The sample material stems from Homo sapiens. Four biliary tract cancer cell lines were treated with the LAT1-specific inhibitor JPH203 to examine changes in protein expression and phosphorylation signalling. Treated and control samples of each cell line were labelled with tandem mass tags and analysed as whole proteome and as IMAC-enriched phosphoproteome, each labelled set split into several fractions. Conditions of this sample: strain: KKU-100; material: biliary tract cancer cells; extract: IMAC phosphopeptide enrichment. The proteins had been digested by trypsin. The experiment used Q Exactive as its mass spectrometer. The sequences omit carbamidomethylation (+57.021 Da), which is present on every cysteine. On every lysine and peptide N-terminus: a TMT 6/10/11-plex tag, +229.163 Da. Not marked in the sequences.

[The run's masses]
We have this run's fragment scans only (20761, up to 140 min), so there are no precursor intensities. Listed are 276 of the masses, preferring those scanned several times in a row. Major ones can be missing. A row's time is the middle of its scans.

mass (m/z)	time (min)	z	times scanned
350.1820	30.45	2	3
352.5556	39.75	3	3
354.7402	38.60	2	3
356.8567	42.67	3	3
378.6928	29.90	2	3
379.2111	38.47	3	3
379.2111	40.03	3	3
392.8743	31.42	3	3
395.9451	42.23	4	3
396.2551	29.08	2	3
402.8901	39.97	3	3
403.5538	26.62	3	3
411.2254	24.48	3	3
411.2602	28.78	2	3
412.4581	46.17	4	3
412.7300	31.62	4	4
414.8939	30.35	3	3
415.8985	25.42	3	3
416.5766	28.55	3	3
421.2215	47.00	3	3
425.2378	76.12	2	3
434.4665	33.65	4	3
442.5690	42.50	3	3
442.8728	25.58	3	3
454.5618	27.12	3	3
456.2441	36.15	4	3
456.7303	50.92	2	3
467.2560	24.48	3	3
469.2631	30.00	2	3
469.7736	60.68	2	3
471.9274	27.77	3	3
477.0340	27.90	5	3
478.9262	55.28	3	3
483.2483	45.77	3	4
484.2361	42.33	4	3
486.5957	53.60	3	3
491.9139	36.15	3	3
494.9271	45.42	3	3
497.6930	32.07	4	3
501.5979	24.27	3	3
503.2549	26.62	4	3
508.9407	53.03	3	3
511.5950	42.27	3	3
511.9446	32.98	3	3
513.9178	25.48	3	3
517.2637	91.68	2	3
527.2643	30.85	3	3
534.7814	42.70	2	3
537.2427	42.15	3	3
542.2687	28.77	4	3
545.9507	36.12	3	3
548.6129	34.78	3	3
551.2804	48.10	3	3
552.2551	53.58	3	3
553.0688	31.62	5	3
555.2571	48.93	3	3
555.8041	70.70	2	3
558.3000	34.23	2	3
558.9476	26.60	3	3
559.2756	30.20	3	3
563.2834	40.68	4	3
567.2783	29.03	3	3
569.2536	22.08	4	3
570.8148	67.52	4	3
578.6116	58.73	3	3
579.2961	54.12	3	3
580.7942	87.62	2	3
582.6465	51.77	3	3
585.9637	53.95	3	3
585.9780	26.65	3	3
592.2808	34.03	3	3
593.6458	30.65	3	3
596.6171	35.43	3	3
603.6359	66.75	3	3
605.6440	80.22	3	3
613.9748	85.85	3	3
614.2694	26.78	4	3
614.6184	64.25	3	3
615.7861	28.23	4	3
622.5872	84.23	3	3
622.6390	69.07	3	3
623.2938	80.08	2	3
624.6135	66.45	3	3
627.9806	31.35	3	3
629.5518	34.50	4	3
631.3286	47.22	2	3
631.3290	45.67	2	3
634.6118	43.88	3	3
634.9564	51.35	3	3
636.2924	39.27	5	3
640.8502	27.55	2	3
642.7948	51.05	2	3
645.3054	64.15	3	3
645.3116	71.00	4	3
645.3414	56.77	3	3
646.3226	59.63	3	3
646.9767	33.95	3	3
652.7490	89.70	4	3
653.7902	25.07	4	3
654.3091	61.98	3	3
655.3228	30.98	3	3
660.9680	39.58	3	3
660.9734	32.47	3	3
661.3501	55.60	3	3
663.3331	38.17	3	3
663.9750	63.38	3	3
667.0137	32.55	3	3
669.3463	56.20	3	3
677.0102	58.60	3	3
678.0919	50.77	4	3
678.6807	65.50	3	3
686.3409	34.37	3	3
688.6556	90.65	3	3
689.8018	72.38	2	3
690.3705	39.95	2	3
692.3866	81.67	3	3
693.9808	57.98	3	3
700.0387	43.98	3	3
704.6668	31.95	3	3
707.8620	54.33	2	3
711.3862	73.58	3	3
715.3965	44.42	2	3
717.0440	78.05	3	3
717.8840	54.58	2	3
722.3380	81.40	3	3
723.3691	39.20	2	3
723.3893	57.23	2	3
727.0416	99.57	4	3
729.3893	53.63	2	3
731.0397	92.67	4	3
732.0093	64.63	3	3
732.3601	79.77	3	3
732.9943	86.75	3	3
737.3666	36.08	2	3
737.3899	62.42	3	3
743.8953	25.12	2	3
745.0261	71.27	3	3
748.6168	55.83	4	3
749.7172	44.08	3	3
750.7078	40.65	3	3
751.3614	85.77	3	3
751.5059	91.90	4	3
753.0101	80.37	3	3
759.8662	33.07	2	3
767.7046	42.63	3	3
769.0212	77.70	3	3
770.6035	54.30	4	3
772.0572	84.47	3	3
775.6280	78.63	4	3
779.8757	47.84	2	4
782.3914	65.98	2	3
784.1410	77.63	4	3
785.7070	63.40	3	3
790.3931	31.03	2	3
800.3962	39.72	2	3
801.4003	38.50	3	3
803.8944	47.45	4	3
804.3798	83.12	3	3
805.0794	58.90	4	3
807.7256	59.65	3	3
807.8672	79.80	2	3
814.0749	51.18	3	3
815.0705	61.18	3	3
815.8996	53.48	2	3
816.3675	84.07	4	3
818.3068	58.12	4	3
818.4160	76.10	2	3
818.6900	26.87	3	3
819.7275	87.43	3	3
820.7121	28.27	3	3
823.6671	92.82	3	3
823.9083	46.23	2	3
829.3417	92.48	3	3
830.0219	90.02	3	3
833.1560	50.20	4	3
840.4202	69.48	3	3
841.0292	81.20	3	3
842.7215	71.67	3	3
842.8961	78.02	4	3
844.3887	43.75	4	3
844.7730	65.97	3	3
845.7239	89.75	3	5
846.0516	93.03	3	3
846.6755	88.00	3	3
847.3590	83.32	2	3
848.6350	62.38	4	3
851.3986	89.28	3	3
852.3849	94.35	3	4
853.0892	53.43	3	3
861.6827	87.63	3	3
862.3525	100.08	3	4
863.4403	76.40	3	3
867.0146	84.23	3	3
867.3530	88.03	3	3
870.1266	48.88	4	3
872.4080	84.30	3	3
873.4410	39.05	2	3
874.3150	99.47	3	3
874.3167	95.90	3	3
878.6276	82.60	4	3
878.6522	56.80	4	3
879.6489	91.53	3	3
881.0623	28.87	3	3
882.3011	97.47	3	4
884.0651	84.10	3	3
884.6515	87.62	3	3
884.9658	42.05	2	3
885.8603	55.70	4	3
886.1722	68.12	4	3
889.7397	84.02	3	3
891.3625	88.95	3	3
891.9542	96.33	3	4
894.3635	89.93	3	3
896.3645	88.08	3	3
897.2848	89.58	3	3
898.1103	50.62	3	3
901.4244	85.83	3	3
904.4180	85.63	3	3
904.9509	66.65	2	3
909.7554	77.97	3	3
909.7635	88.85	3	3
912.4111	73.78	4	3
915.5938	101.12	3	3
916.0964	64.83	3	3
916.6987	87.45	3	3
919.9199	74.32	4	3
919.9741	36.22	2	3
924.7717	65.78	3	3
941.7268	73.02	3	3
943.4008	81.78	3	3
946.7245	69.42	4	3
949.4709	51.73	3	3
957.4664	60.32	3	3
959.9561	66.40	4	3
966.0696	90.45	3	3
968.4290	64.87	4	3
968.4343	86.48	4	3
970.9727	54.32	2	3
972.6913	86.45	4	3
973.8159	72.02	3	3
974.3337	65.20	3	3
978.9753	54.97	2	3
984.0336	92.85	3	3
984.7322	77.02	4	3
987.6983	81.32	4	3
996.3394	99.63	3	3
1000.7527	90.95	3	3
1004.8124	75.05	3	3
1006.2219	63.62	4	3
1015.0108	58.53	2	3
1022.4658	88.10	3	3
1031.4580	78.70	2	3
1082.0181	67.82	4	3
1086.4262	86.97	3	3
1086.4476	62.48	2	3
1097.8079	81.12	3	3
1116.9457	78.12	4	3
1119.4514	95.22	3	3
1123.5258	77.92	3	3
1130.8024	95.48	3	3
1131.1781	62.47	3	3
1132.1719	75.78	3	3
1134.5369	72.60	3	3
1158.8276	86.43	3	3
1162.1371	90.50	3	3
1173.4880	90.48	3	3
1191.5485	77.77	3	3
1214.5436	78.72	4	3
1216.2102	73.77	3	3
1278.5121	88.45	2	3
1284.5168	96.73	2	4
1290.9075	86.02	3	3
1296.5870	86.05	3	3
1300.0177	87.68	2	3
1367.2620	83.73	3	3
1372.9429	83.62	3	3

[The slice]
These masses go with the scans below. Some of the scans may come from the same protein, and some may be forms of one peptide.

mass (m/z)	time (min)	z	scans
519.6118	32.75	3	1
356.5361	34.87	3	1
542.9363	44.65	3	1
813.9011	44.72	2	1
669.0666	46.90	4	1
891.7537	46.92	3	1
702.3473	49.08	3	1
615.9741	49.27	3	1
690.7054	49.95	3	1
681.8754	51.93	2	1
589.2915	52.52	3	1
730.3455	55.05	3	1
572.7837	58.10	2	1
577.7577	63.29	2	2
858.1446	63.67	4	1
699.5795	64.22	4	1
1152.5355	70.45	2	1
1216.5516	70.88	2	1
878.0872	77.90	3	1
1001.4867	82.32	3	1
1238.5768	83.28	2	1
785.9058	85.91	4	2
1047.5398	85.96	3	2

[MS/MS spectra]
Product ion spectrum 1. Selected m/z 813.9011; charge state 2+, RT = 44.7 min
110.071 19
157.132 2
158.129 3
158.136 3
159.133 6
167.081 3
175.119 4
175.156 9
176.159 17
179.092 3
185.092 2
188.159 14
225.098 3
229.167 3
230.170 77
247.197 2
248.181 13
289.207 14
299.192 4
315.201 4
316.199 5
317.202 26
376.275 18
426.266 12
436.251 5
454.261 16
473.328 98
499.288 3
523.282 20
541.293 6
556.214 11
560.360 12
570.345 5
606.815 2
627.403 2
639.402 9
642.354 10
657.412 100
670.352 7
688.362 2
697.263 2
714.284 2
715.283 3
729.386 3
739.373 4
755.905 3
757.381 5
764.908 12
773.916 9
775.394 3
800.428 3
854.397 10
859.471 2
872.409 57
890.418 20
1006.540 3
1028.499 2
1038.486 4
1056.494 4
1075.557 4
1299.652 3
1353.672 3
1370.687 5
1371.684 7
Marked peaks:
y1+: 376.275
y2+: 473.328
y3+: 560.360
y4+: 657.412
b1+: 317.202
b2+: 454.261
b3+: 541.293
b4+: 688.362
y4-H2O+: 639.402
y8-H3PO4+: 1075.557
y9-H3PO4++: 606.815
b2-H2O+: 436.251
b3-H2O+: 523.282
b4-H2O+: 670.352
b5-H3PO4+: 757.381
b6-H3PO4+: 872.409
b8-H3PO4+: 1056.494
a1+: 289.207
a2+: 426.266
prec-H3PO4++: 764.908
int. PS-H2O: 167.081
int. PS: 185.092
int. HS: 225.098
imm(H): 110.071
tag ion: 230.170
Candidates: {"SHSFS(ph)DPSPK": 0.65, "SHS(ph)FSDPSPK": 0.35}
Localization is not certain.

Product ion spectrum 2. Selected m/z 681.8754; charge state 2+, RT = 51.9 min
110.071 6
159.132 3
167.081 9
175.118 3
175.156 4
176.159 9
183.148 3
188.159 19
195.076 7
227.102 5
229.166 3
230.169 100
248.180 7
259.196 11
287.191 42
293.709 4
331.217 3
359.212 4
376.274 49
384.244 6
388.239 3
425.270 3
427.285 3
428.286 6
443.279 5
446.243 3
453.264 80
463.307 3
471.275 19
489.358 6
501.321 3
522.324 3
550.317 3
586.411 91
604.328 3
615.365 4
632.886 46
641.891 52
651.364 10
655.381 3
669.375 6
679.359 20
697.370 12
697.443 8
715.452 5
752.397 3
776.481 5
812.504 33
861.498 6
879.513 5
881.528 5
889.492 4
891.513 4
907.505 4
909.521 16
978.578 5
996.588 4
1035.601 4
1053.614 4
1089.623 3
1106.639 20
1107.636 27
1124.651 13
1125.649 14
Marked peaks:
y1+: 376.274
y2+: 489.358
y3+: 586.411
y4+: 715.452
y5+: 812.504
b1+: 287.191
b2+: 384.244
y4-H2O+: 697.443
y6-H3PO4+: 881.528
y7-H3PO4+: 978.578
b3-H3PO4+: 453.264
b4-H3PO4+: 550.317
b5-H3PO4+: 679.359
b7-H3PO4+: 889.492
a1+: 259.196
prec-H3PO4++: 632.886
int. PE: 227.102
tag ion: 230.169
Candidates: {"GPS(ph)PEPLK": 0.99}

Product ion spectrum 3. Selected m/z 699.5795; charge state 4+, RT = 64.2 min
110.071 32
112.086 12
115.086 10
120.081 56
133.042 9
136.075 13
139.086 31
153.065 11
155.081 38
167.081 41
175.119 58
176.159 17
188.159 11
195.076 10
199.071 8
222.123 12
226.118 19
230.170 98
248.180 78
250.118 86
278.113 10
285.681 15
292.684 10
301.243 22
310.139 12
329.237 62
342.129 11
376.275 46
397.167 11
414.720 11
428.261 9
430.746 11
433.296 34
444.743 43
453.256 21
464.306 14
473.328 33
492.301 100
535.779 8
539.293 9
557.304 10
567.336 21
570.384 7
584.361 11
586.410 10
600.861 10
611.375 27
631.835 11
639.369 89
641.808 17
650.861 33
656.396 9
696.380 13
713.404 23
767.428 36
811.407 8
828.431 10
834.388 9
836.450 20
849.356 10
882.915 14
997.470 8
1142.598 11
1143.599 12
Marked peaks:
y1+: 175.119
y5+: 584.361
y5++: 292.684
y6+: 713.404
y7+: 828.431
y7++: 414.720
y13++: 641.808
y18++: 834.388
y19++: 882.915
b1+: 329.237
b2+: 492.301
b3+: 639.369
b4+: 767.428
y5-NH3+: 567.336
y6-NH3+: 696.380
y7-NH3+: 811.407
y9-NH3+: 997.470
b5-H3PO4+: 836.450
a1+: 301.243
a2+: 464.306
a3+: 611.375
int. PG: 155.081
int. PGA: 226.118
imm(R-NH3): 112.086
imm(F): 120.081
imm(Y): 136.075
tag ion: 230.170
Candidates: {"VYFQS(ph)PPGAAGEGPGGADDEGPVRR": 0.99}

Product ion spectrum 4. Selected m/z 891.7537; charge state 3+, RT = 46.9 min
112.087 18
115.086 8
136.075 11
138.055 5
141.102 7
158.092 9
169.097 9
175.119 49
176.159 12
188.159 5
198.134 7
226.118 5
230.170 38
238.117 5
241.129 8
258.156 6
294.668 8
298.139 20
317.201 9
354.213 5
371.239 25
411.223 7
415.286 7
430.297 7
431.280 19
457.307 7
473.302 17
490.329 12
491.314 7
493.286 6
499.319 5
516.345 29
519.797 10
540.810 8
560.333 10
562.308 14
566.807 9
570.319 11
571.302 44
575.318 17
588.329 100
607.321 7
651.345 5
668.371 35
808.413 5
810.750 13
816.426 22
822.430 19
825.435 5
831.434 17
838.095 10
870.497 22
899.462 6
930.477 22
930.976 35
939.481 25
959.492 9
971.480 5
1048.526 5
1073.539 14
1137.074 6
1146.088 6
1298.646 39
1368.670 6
Marked peaks:
y1+: 175.119
b1+: 317.201
b2+: 473.302
b3+: 588.329
b3++: 294.668
y1-NH3+: 158.092
y2-CH4SO+: 258.156
y3-CH4SO+: 371.239
y6-CH4SO+: 668.371
y7-CH4SO+: 831.434
y8-CH4SO+: 959.492
y9-CH4SO+: 1073.539
y11-CH4SO+: 1298.646
b3-H2O+: 570.319
b3-NH3+: 571.302
b6-CH4SO+: 825.435
b7-NH3+: 971.480
b9-H3PO4++: 607.321
a3+: 560.333
int. PAE: 298.139
int. PAEL: 411.223
imm(R-NH3): 112.087
imm(Y): 136.075
tag ion: 230.170
Candidates: {"SRDPGM(ox)VRS(ph)PQNQYPAELM(ox)R": 0.85}

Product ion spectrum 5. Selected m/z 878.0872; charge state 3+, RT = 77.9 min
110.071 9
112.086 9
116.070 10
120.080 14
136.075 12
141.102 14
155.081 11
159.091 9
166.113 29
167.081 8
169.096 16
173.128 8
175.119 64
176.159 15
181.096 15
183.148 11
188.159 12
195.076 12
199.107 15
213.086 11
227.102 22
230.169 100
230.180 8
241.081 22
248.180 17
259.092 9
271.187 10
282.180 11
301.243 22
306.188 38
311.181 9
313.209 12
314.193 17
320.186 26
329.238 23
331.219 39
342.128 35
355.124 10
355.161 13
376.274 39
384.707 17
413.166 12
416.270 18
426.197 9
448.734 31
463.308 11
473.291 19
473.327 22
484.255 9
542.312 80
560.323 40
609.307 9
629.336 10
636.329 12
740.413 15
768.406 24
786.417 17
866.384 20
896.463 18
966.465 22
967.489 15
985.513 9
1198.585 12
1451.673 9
Marked peaks:
y1+: 175.119
y2+: 331.219
y2++: 166.113
y7+: 896.463
y7++: 448.734
b1+: 329.238
b2+: 416.270
b3+: 473.291
b6+: 866.384
y2-H2O+: 313.209
y2-NH3+: 314.193
y5-NH3+: 629.336
y8-NH3+: 966.465
y12-NH3+: 1451.673
b4-H3PO4+: 542.312
b6-H3PO4+: 768.406
a1+: 301.243
int. PEQ: 355.161
int. PEQA: 426.197
imm(R-NH3): 112.086
imm(Y): 136.075
tag ion: 230.169
Candidates: {"VSGS(ph)PEQAVEENLSSYSLDRR": 0.85}

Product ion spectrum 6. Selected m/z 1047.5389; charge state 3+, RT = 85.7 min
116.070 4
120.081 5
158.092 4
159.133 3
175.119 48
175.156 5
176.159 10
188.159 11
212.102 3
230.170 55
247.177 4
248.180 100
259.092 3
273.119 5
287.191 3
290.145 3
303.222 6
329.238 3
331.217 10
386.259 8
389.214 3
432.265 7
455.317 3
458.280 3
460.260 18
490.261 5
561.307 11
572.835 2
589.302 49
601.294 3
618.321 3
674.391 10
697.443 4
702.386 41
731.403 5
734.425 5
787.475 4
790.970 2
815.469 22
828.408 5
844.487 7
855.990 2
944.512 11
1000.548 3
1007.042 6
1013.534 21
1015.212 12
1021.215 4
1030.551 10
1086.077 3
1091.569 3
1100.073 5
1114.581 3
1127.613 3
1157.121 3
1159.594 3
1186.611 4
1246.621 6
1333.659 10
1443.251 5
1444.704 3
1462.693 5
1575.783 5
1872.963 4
Marked peaks:
y1+: 175.119
y2+: 290.145
y3+: 389.214
y4+: 490.261
y5+: 618.321
y6+: 731.403
y7+: 844.487
y9+: 1030.551
y10+: 1159.594
y11+: 1246.621
y12+: 1333.659
y13+: 1462.693
y14+: 1575.783
b1+: 331.217
b2+: 460.260
b3+: 589.302
b4+: 702.386
b5+: 815.469
b6+: 944.512
y1-NH3+: 158.092
y2-NH3+: 273.119
y5-NH3+: 601.294
y18-H3PO4++: 1114.581
b7-H3PO4+: 1013.534
b9-H3PO4++: 734.425
b10-H3PO4++: 790.970
b14-H3PO4++: 1007.042
b16-H3PO4++: 1100.073
a1+: 303.222
a2+: 432.265
a3+: 561.307
a4+: 674.391
a5+: 787.475
int. EE: 259.092
int. PK: 455.317
int. PKLE: 697.443
tag ion: 230.170
Candidates: {"TEELIES(ph)PKLESSEGEIIQTVDR": 0.99}

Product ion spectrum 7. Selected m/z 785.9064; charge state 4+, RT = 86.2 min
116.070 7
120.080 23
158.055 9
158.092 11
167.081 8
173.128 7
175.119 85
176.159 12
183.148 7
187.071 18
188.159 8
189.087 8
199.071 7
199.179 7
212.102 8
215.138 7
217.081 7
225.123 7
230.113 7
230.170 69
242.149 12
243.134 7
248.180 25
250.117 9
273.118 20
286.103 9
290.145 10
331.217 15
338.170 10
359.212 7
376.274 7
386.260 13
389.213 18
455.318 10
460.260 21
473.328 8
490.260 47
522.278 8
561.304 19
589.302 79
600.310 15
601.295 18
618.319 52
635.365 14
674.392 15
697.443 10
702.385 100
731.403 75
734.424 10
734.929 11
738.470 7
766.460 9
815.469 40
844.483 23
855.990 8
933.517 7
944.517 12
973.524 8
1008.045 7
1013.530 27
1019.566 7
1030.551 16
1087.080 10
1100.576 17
Same neutral mass as scan 6, at another charge and at about the same time. Recurring here: that scan's y1+, y2+, y3+, y4+, y5+, y6+, y7+ and y9+.
Marked peaks:
y1+: 175.119
y2+: 290.145
y3+: 389.213
y4+: 490.260
y5+: 618.319
y6+: 731.403
y7+: 844.483
y8+: 973.524
y9+: 1030.551
b1+: 331.217
b2+: 460.260
b3+: 589.302
b4+: 702.385
b5+: 815.469
b6+: 944.517
y1-NH3+: 158.092
y2-NH3+: 273.118
y5-H2O+: 600.310
y5-NH3+: 601.295
b7-H3PO4+: 1013.530
b9-H3PO4++: 734.424
a3+: 561.304
a4+: 674.392
int. EG: 187.071
int. ES-CO: 189.087
int. ES-H2O: 199.071
int. QT-H2O: 212.102
int. EL-CO: 215.138
int. ES: 217.081
int. EL-H2O: 225.123
int. QT: 230.113
int. IQ: 242.149
int. EL: 243.134
int. PK: 455.318
int. PKLE: 697.443
tag ion: 230.170
b9-H3PO4++ M+1: 734.929
Candidates: {"TEELIES(ph)PKLESSEGEIIQTVDR": 0.95}

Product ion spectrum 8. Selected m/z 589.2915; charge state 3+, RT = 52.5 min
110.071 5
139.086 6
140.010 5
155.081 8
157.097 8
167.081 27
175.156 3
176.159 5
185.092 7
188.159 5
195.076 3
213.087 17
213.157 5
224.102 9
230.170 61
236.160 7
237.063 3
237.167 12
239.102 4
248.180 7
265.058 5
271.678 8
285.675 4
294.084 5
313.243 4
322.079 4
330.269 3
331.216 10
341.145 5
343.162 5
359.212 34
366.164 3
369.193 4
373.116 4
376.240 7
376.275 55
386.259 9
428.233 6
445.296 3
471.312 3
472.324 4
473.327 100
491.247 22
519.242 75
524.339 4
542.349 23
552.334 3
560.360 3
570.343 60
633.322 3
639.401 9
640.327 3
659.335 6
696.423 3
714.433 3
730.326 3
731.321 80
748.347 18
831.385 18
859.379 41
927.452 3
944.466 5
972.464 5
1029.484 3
Marked peaks:
y1+: 376.275
y2+: 473.327
y2++: 237.167
y3+: 640.327
y4++: 369.193
b1+: 359.212
b2+: 519.242
b4+: 731.321
b5+: 859.379
b6+: 972.464
b7+: 1029.484
y3-H3PO4+: 542.349
y3-H3PO4++: 271.678
y4-H3PO4+: 639.401
y5-H3PO4+: 696.423
a1+: 331.216
a2+: 491.247
a5+: 831.385
a6+: 944.466
int. GP: 155.081
int. PD-CO: 185.092
int. PD: 213.087
int. PS(ph)-CO: 237.063
int. PS(ph): 265.058
int. GPS(ph): 322.079
int. PDQ: 341.145
int. CPD: 373.116
tag ion: 230.170
Candidates: {"ECPDQLGPS(ph)PK": 0.99}

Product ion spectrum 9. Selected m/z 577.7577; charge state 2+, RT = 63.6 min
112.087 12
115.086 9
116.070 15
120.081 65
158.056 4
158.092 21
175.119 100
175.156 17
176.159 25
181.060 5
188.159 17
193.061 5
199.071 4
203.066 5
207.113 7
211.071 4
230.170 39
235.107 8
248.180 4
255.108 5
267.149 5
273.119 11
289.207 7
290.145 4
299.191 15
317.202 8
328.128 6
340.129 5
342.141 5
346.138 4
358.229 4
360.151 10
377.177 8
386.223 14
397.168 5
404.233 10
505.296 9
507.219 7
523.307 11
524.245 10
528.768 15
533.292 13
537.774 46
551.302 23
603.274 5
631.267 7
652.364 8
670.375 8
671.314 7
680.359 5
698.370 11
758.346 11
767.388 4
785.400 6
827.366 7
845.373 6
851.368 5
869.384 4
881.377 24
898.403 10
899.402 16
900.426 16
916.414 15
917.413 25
Marked peaks:
y1+: 175.119
y2+: 290.145
y3+: 377.177
y4+: 524.245
y5+: 671.314
y6+: 758.346
b1+: 397.168
b3+: 631.267
y1-NH3+: 158.092
y2-NH3+: 273.119
y3-NH3+: 360.151
y4-NH3+: 507.219
b2-H3PO4+: 386.223
b3-H3PO4+: 533.292
b4-H3PO4+: 680.359
b5-H3PO4+: 767.388
a3+: 603.274
prec-H3PO4++: 528.768
imm(R-NH3): 112.087
imm(F): 120.081
tag ion: 230.170
Candidates: {"S(ph)SFFSDR": 0.90, "SS(ph)FFSDR": 0.05}
Localization is not certain.

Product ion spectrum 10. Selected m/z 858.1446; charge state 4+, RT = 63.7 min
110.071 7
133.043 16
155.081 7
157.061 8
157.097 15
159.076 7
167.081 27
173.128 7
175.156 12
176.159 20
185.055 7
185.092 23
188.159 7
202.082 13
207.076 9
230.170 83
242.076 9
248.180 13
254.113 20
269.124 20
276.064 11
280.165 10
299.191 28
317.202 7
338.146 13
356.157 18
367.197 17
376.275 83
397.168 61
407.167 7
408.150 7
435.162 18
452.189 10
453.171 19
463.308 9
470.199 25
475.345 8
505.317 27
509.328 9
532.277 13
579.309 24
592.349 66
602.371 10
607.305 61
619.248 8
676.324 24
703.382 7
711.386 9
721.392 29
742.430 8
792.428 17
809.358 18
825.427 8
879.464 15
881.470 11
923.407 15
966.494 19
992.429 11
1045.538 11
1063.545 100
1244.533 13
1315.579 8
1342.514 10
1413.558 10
Marked peaks:
y1+: 376.275
y2+: 505.317
y3+: 592.349
y4+: 721.392
y5+: 792.428
y6+: 879.464
y7+: 966.494
y8+: 1063.545
y8++: 532.277
b1+: 397.168
b3+: 607.305
b5+: 809.358
b6+: 923.407
b10+: 1342.514
b11+: 1413.558
y4-H2O+: 703.382
y8-H2O+: 1045.538
b3-H3PO4+: 509.328
b4-H2O+: 676.324
b5-H3PO4+: 711.386
b6-H3PO4+: 825.427
b7-H2O+: 992.429
b10-H3PO4+: 1244.533
b11-H3PO4+: 1315.579
a3+: 579.309
int. PG: 155.081
int. PS-CO: 157.097
int. SA: 159.076
int. PS-H2O: 167.081
int. PS: 185.092
int. NS: 202.082
int. PGN: 269.124
int. CD: 276.064
int. PGNS: 356.157
int. PGNSN: 470.199
imm(C(cam)): 133.043
tag ion: 230.170
Candidates: {"S(ph)PISDNSGCDAPGNSNPSLSVPSSAESEK selected as M+1": 0.75, "S(ph)PISDNSGCDAPGNSN(deam)PSLSVPSSAESEK": 0.10, "S(ph)PISDNSGCDAPGN(deam)SNPSLSVPSSAESEK": 0.10}
Deamidation and a 13C precursor both add about 1 Da.

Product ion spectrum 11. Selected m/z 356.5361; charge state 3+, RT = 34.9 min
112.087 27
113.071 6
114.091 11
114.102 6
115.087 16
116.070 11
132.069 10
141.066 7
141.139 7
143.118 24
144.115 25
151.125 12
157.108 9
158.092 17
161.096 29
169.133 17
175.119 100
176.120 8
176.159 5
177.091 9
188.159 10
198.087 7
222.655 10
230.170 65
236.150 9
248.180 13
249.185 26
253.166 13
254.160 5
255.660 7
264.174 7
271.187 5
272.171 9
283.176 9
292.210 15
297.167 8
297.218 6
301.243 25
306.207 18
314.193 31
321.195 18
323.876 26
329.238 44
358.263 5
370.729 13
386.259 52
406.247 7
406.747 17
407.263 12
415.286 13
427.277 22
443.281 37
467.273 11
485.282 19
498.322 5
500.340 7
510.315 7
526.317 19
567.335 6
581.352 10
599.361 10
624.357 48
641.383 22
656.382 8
Marked peaks:
y1+: 175.119
y3++: 222.655
b1+: 329.238
b2+: 386.259
b3+: 443.281
y1-H2O+: 157.108
y1-NH3+: 158.092
y2-NH3+: 314.193
y3-NH3+: 427.277
y4-H3PO4++: 264.174
y6-H3PO4+: 641.383
y6-H3PO4++: 321.195
b4-H3PO4+: 526.317
a1+: 301.243
a2+: 358.263
a3+: 415.286
prec-H3PO4+++: 323.876
imm(R-NH3): 112.087
tag ion: 230.170
y1+ M+1: 176.120
Candidates: {"VGGT(ph)LRR": 0.65}

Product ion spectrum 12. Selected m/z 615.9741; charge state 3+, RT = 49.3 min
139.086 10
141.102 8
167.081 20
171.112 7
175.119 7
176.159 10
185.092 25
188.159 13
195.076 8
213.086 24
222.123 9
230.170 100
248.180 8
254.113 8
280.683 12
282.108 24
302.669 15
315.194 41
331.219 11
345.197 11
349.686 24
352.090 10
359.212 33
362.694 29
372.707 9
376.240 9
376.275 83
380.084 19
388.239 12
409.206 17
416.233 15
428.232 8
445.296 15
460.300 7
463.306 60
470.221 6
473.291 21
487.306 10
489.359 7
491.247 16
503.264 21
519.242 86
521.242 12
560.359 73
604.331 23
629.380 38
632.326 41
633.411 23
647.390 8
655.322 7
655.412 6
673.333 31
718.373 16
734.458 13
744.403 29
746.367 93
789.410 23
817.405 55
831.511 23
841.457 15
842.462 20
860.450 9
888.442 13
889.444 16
Marked peaks:
y1+: 376.275
y2+: 489.359
y4+: 633.411
y5+: 734.458
y6+: 831.511
b1+: 345.197
b2+: 416.233
b3+: 503.264
b5-H3PO4+: 673.333
a2+: 388.239
tag ion: 230.170
Candidates: {"DASTS(ph)PM(ox)PTGSLK": 0.70, "DAST(ph)SPM(ox)PTGSLK": 0.25}
Localization is not certain.

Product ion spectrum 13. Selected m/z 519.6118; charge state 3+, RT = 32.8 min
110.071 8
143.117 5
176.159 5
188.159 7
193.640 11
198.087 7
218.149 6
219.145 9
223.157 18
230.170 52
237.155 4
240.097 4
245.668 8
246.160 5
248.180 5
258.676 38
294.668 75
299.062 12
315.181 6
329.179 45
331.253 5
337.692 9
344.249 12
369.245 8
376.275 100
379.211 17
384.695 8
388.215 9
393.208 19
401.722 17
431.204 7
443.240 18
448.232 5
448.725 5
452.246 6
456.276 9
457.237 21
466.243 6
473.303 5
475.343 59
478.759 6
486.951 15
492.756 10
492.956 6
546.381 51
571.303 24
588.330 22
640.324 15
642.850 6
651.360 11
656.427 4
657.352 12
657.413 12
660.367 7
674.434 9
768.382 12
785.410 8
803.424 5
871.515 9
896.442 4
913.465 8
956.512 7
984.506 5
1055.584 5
Marked peaks:
y1+: 376.275
y2+: 475.343
y3+: 546.381
y4+: 674.434
b1++: 193.640
b2+: 473.303
b2++: 237.155
b3+: 588.330
b3++: 294.668
y4-H2O+: 656.427
y4-NH3+: 657.413
y6-H3PO4+: 871.515
b2-NH3+: 456.276
b3-NH3+: 571.303
b4-H3PO4+: 657.352
b4-H3PO4++: 329.179
b5-H3PO4+: 785.410
b5-H3PO4++: 393.208
b6-H3PO4+: 913.465
b6-H3PO4++: 457.237
b7-H3PO4+: 984.506
b7-H3PO4++: 492.756
prec-H3PO4+++: 486.951
tag ion: 230.170
Candidates: {"RSDS(ph)QQAVK": 0.99}

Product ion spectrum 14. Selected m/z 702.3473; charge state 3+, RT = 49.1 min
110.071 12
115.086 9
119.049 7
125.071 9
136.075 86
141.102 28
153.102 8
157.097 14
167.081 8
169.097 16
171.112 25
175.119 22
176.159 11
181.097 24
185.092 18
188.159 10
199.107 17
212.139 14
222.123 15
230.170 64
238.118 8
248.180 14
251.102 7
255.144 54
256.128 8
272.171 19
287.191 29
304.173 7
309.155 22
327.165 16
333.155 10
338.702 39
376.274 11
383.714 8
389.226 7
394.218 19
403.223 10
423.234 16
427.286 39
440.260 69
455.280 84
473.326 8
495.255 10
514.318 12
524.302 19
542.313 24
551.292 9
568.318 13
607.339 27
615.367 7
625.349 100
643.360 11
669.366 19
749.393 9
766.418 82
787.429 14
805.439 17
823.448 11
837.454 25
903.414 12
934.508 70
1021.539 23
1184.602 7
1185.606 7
Marked peaks:
y1+: 175.119
y2+: 272.171
y4+: 440.260
y5+: 568.318
y6+: 669.366
y7+: 766.418
y7++: 383.714
y8+: 837.454
y9+: 934.508
y10+: 1021.539
y11+: 1184.602
b1+: 287.191
b3+: 455.280
b4+: 542.313
y2-NH3+: 255.144
y4-NH3+: 423.234
y5-NH3+: 551.292
y7-NH3+: 749.393
b4-H2O+: 524.302
b5-H3PO4+: 625.349
b7-H3PO4+: 823.448
b7-H2O+: 903.414
a3+: 427.286
a4+: 514.318
int. PA-CO: 141.102
int. SP-CO: 157.097
int. SP-H2O: 167.081
int. PA: 169.097
int. PT-CO: 171.112
int. PT-H2O: 181.097
int. SP: 185.092
int. PT: 199.107
int. PAS-H2O: 238.118
int. YS: 251.102
int. PAS: 256.128
int. PTQ-H2O: 309.155
int. PTQ: 327.165
int. PAPTQ: 495.255
imm(Y): 136.075
tag ion: 230.170
y11+ M+1: 1185.606
Candidates: {"GPAST(ph)PTYSPAPTQPAPR": 0.75, "GPASTPT(ph)YSPAPTQPAPR": 0.25}
Localization is not certain.

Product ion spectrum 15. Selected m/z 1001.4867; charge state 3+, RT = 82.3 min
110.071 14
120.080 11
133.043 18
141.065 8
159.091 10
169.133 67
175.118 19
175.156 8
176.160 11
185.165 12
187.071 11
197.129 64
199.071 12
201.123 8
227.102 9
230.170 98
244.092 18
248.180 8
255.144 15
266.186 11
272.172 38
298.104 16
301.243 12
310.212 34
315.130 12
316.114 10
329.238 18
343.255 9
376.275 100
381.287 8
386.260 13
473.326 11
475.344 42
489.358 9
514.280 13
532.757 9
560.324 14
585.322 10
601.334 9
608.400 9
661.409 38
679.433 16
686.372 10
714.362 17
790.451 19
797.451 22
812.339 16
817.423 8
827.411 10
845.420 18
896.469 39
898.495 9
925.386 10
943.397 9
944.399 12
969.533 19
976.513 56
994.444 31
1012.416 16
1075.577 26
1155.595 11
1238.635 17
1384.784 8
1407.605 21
Marked peaks:
y1+: 376.275
y2+: 475.344
y4+: 661.409
y5+: 790.451
y7+: 976.513
y8+: 1075.577
y11+: 1384.784
b1+: 329.238
b2+: 386.260
b4+: 560.324
b7+: 943.397
b7-H3PO4+: 845.420
b7-H2O+: 925.386
b8-H2O+: 1012.416
a1+: 301.243
int. GEE-H2O: 298.104
int. LPV: 310.212
int. AQD: 315.130
int. GEE: 316.114
imm(C(cam)): 133.043
tag ion: 230.170
b7+ M+1: 944.399
Candidates: {"VGSSS(ph)SESCAQDLPVLVGEEGEVK selected as M+1": 0.70, "VGSSS(ph)SESCAQ(deam)DLPVLVGEEGEVK": 0.10, "VGSSSS(ph)ESCAQDLPVLVGEEGEVK selected as M+1": 0.05}

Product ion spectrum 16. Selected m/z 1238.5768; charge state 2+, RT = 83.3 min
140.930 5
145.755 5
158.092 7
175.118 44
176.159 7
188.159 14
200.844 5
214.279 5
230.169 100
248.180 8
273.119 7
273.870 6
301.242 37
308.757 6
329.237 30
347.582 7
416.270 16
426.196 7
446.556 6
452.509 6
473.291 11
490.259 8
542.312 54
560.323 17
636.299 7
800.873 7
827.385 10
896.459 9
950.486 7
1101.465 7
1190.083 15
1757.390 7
Compared with scan 5, the neutral mass is about 156.10 Da lighter. The peaks in common include that scan's b1+, b2+, b3+ and y1+.
Marked peaks:
y1+: 175.118
y4+: 490.259
y7+: 827.385
b1+: 329.237
b2+: 416.270
b3+: 473.291
y1-NH3+: 158.092
y2-NH3+: 273.119
y5-NH3+: 636.299
b4-H3PO4+: 542.312
b7-H3PO4+: 896.459
a1+: 301.242
int. PEQA: 426.196
tag ion: 230.169
Candidates: {"VSGS(ph)PEQAVEENLSSYSLDR": 0.85}

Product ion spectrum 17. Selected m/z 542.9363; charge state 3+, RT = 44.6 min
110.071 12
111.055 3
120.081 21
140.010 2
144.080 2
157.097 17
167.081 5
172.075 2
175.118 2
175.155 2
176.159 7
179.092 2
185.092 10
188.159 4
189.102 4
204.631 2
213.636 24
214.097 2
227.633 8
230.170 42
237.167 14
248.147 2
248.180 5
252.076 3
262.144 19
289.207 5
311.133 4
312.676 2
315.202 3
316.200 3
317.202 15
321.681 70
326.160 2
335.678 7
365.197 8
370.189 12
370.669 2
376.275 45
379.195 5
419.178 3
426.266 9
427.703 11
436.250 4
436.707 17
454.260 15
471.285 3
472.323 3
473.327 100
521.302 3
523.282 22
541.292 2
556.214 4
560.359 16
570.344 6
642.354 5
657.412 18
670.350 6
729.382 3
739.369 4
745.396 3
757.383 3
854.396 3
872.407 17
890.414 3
Marked peaks:
y1+: 376.275
y2+: 473.327
y2++: 237.167
y3+: 560.359
y4+: 657.412
b1+: 317.202
b2+: 454.260
b2++: 227.633
b3++: 311.133
b2-H2O+: 436.250
b3-H3PO4+: 523.282
b3-H3PO4++: 262.144
b4-H3PO4+: 670.350
b4-H3PO4++: 335.678
b5-H3PO4+: 757.383
b5-H3PO4++: 379.195
b5-H2O++: 419.178
b6-H3PO4+: 872.407
b6-H3PO4++: 436.707
a1+: 289.207
a2+: 426.266
int. PS-CO: 157.097
int. PS-H2O: 167.081
int. PS: 185.092
imm(H): 110.071
imm(F): 120.081
tag ion: 230.170
Candidates: {"SHS(ph)FSDPSPK": 0.98}

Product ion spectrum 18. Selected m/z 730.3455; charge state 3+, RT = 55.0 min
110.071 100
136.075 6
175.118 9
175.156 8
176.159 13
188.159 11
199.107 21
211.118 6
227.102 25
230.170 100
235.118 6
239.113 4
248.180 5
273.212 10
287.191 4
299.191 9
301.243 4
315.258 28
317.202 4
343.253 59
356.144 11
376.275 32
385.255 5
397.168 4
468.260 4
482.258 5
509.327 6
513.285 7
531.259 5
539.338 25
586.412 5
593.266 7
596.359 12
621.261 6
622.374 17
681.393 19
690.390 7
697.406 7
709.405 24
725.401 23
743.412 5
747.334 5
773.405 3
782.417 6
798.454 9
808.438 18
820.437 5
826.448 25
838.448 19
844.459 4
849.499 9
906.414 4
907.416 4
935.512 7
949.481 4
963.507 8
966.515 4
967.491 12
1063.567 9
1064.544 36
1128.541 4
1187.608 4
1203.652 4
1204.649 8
Marked peaks:
y1+: 376.275
y2+: 539.338
y4+: 773.405
y7+: 1128.541
b1+: 343.253
y3-CH4SO+: 622.374
y4-CH4SO+: 709.405
y5-CH4SO+: 838.448
y6-CH4SO+: 967.491
y7-CH4SO+: 1064.544
b3-H3PO4+: 509.327
b4-H3PO4+: 596.359
b5-H3PO4+: 725.401
b6-H3PO4+: 826.448
b6-H2O+: 906.414
b7-H3PO4+: 963.507
b7-H3PO4++: 482.258
a1+: 315.258
int. PEE: 356.144
imm(H): 110.071
imm(Y): 136.075
tag ion: 230.170
b6-H2O+ M+1: 907.416
Candidates: {"LPS(ph)SETHPEESM(ox)YK": 0.40, "LPSSET(ph)HPEESM(ox)YK": 0.35, "LPSS(ph)ETHPEESM(ox)YK": 0.25}
Localization is not certain.

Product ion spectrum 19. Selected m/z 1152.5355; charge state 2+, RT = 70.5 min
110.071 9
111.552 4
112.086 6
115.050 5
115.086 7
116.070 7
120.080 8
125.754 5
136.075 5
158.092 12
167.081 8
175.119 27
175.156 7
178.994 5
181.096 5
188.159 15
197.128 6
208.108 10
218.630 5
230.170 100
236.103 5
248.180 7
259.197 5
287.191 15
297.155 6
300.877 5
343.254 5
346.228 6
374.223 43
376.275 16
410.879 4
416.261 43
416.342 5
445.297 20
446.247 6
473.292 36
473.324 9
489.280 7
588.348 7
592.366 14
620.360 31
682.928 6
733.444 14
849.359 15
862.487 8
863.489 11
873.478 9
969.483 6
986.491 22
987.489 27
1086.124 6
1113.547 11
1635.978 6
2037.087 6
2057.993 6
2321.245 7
Marked peaks:
y1+: 175.119
y4+: 416.261
y10+: 986.491
b1+: 287.191
b2+: 374.223
b3+: 473.292
b4+: 620.360
b5+: 733.444
b6+: 862.487
y1-NH3+: 158.092
a1+: 259.197
a2+: 346.228
a3+: 445.297
a4+: 592.366
imm(R-NH3): 112.086
imm(F): 120.080
tag ion: 230.170
y10+ M+1: 987.489
Candidates: {"GSVFLESDSS(ph)PPSSSDAGLR": 0.40, "GSVFLES(ph)DSSPPSSSDAGLR": 0.35, "GSVFLESDS(ph)SPPSSSDAGLR": 0.15}
Localization is not certain.

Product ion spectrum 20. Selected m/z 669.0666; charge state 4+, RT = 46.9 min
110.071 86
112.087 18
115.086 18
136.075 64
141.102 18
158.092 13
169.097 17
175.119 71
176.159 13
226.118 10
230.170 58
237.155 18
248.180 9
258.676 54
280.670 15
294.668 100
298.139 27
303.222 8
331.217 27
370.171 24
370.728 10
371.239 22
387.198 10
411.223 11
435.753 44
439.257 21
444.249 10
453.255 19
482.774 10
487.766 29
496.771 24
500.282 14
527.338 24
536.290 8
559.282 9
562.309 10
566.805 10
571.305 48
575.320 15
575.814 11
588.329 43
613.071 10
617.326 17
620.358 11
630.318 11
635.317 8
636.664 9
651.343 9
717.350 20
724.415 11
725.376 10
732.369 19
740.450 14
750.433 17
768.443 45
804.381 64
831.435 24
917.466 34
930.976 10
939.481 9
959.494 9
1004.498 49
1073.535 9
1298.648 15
Same neutral mass as scan 4, at another charge and at about the same time. The peaks in common include scan 4's b3+, b3++ and y1+.
Marked peaks:
y1+: 175.119
y5+: 635.317
y6+: 732.369
b2++: 237.155
b3+: 588.329
b3++: 294.668
y1-NH3+: 158.092
y3-CH4SO+: 371.239
y4-CH4SO+: 500.282
y7-CH4SO+: 831.435
y8-CH4SO+: 959.494
y9-CH4SO+: 1073.535
y11-CH4SO+: 1298.648
b3-NH3+: 571.305
b5-NH3+: 725.376
int. PAE: 298.139
int. PAEL: 411.223
imm(R-NH3): 112.087
imm(Y): 136.075
tag ion: 230.170
Candidates: {"SRDPGM(ox)VRS(ph)PQNQYPAELM(ox)R": 0.80, "SRDPGM(ox)VRSPQNQY(ph)PAELM(ox)R": 0.10}
Localization is not certain.

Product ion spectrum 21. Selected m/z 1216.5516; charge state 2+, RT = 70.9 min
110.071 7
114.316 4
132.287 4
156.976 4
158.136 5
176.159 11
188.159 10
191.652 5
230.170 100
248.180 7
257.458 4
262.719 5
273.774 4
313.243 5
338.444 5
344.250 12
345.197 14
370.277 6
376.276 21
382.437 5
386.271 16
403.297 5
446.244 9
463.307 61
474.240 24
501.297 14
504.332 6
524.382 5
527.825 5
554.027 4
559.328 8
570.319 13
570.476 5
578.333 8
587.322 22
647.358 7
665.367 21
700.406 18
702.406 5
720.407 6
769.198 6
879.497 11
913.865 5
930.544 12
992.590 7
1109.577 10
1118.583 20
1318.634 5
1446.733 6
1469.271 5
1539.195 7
Marked peaks:
y1+: 376.276
y2+: 463.307
y3+: 578.333
y4+: 665.367
y6+: 879.497
y7+: 992.590
b1+: 386.271
b2+: 501.297
y4-H2O+: 647.358
tag ion: 230.170
Candidates: {"RDSQS(ph)S(ph)NEFLTISDSK": 0.30, "RDS(ph)QSS(ph)NEFLTISDSK": 0.25, "RDS(ph)QS(ph)SNEFLTISDSK": 0.25}
Localization is not certain.

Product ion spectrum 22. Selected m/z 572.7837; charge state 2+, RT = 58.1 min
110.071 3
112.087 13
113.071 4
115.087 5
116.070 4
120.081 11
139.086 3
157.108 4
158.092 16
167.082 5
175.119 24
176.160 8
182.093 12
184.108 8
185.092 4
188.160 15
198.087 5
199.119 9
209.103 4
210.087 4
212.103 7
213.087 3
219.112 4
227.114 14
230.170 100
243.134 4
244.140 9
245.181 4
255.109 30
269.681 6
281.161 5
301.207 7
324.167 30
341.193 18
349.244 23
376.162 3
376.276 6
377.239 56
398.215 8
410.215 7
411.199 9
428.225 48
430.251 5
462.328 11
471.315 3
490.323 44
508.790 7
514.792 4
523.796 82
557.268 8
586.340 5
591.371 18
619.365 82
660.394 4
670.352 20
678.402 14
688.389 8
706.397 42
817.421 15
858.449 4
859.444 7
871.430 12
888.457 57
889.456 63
Marked peaks:
y1+: 175.119
b1+: 377.239
b2+: 490.323
b3+: 619.365
b4+: 706.397
y1-H2O+: 157.108
y1-NH3+: 158.092
y2-H3PO4+: 244.140
y3-H3PO4+: 341.193
y4-H3PO4+: 428.225
y5-H3PO4+: 557.268
y6-H3PO4+: 670.352
b4-H2O+: 688.389
a1+: 349.244
a2+: 462.328
a3+: 591.371
a4+: 678.402
prec-H3PO4++: 523.796
int. SP-H2O: 167.082
int. SP: 185.092
int. LE: 243.134
imm(R-NH3): 112.087
imm(F): 120.081
tag ion: 230.170
Candidates: {"FLESPS(ph)R": 0.99}

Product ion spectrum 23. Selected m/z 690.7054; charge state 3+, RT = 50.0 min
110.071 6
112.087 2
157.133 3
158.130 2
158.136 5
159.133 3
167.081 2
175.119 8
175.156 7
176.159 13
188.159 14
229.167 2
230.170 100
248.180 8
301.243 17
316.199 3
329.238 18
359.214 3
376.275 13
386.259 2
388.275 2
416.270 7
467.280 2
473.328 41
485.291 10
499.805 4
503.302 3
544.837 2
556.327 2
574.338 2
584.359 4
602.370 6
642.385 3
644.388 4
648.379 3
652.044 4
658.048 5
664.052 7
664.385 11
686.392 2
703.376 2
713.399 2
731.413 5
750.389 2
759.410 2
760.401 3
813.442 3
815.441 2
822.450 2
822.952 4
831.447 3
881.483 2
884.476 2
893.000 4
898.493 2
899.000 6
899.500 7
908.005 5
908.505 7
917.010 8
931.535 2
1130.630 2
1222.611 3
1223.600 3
Marked peaks:
y1+: 376.275
y2+: 473.328
y3+: 602.370
y4+: 731.413
y5++: 544.837
y8++: 644.388
b1+: 329.238
b2+: 416.270
y3-H2O+: 584.359
y4-H2O+: 713.399
y12-H3PO4++: 822.450
b3-H3PO4+: 485.291
b4-H3PO4+: 556.327
a1+: 301.243
a2+: 388.275
prec-H3PO4+++: 658.048
tag ion: 230.170
y12-H3PO4++ M+1: 822.952
Candidates: {"VSS(ph)AEGAAKEEPK": 0.98}

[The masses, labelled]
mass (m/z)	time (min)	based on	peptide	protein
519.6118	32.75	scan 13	RSDS(ph)QQAVK	SNX17
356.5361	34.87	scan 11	VGGT(ph)LRR (uncertain)	SNX17, if the peptide is right
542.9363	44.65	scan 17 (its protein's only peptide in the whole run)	SHS(ph)FSDPSPK	MAP4K4 (or a close relative) (rests on one peptide)
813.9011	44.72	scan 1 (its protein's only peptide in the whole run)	SHSFS(ph)DPSPK (site uncertain)	MAP4K4 (or a close relative) (rests on one peptide)
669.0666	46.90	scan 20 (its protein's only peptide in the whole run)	SRDPGM(ox)VRS(ph)PQNQYPAELM(ox)R (site uncertain)	MCM7 (rests on one peptide)
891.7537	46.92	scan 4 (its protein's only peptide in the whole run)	SRDPGM(ox)VRS(ph)PQNQYPAELM(ox)R	MCM7 (rests on one peptide)
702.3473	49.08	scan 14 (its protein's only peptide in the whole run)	GPAST(ph)PTYSPAPTQPAPR (site uncertain)	CC2D1A (rests on one peptide)
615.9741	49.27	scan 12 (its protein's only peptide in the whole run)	DASTS(ph)PM(ox)PTGSLK (site uncertain)	KIAA1328 (rests on one peptide)
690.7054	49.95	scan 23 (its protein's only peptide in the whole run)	VSS(ph)AEGAAKEEPK	HMGN1 (rests on one peptide)
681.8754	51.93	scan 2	GPS(ph)PEPLK	CENPI
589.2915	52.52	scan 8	ECPDQLGPS(ph)PK	NCOA2
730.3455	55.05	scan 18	LPS(ph)SETHPEESM(ox)YK (site uncertain)	TBC1D16
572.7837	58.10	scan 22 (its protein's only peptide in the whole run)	FLESPS(ph)R	YEATS2 (rests on one peptide)
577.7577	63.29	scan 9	S(ph)SFFSDR (site uncertain)	DDX3X
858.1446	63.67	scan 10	S(ph)PISDNSGCDAPGNSNPSLSVPSSAESEK selected as M+1 (uncertain)	SCAF11
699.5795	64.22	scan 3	VYFQS(ph)PPGAAGEGPGGADDEGPVRR	PPP1R14B
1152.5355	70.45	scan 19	GSVFLESDSS(ph)PPSSSDAGLR (site uncertain)	TBC1D16
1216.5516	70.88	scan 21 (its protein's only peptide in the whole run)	RDSQS(ph)S(ph)NEFLTISDSK (site uncertain)	BMP2K (rests on one peptide)
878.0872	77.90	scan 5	VSGS(ph)PEQAVEENLSSYSLDRR	TACC3
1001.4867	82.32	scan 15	VGSSS(ph)SESCAQDLPVLVGEEGEVK selected as M+1 (modification uncertain)	SCAF11
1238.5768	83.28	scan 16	VSGS(ph)PEQAVEENLSSYSLDR	TACC3
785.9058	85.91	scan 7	TEELIES(ph)PKLESSEGEIIQTVDR	SCAF11
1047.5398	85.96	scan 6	TEELIES(ph)PKLESSEGEIIQTVDR	SCAF11

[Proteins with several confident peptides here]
- Scans 5 and 16: 2 peptides of Transforming acidic coiled-coil-containing protein 3 (TACC3, Q9Y6A5). These scans cover residues 174-194 of its 838 residues.
- Scans 6, 7, 10 and 15: 3 peptides of Protein SCAF11 (SCAF11, Q99590). These scans cover residues 338-366, 470-493 and 602-624 of its 1463 residues.
- Scans 18 and 19: 2 peptides of TBC1 domain family member 16 (TBC1D16, Q8TBP0). These scans cover residues 251-270 and 381-394 of its 767 residues.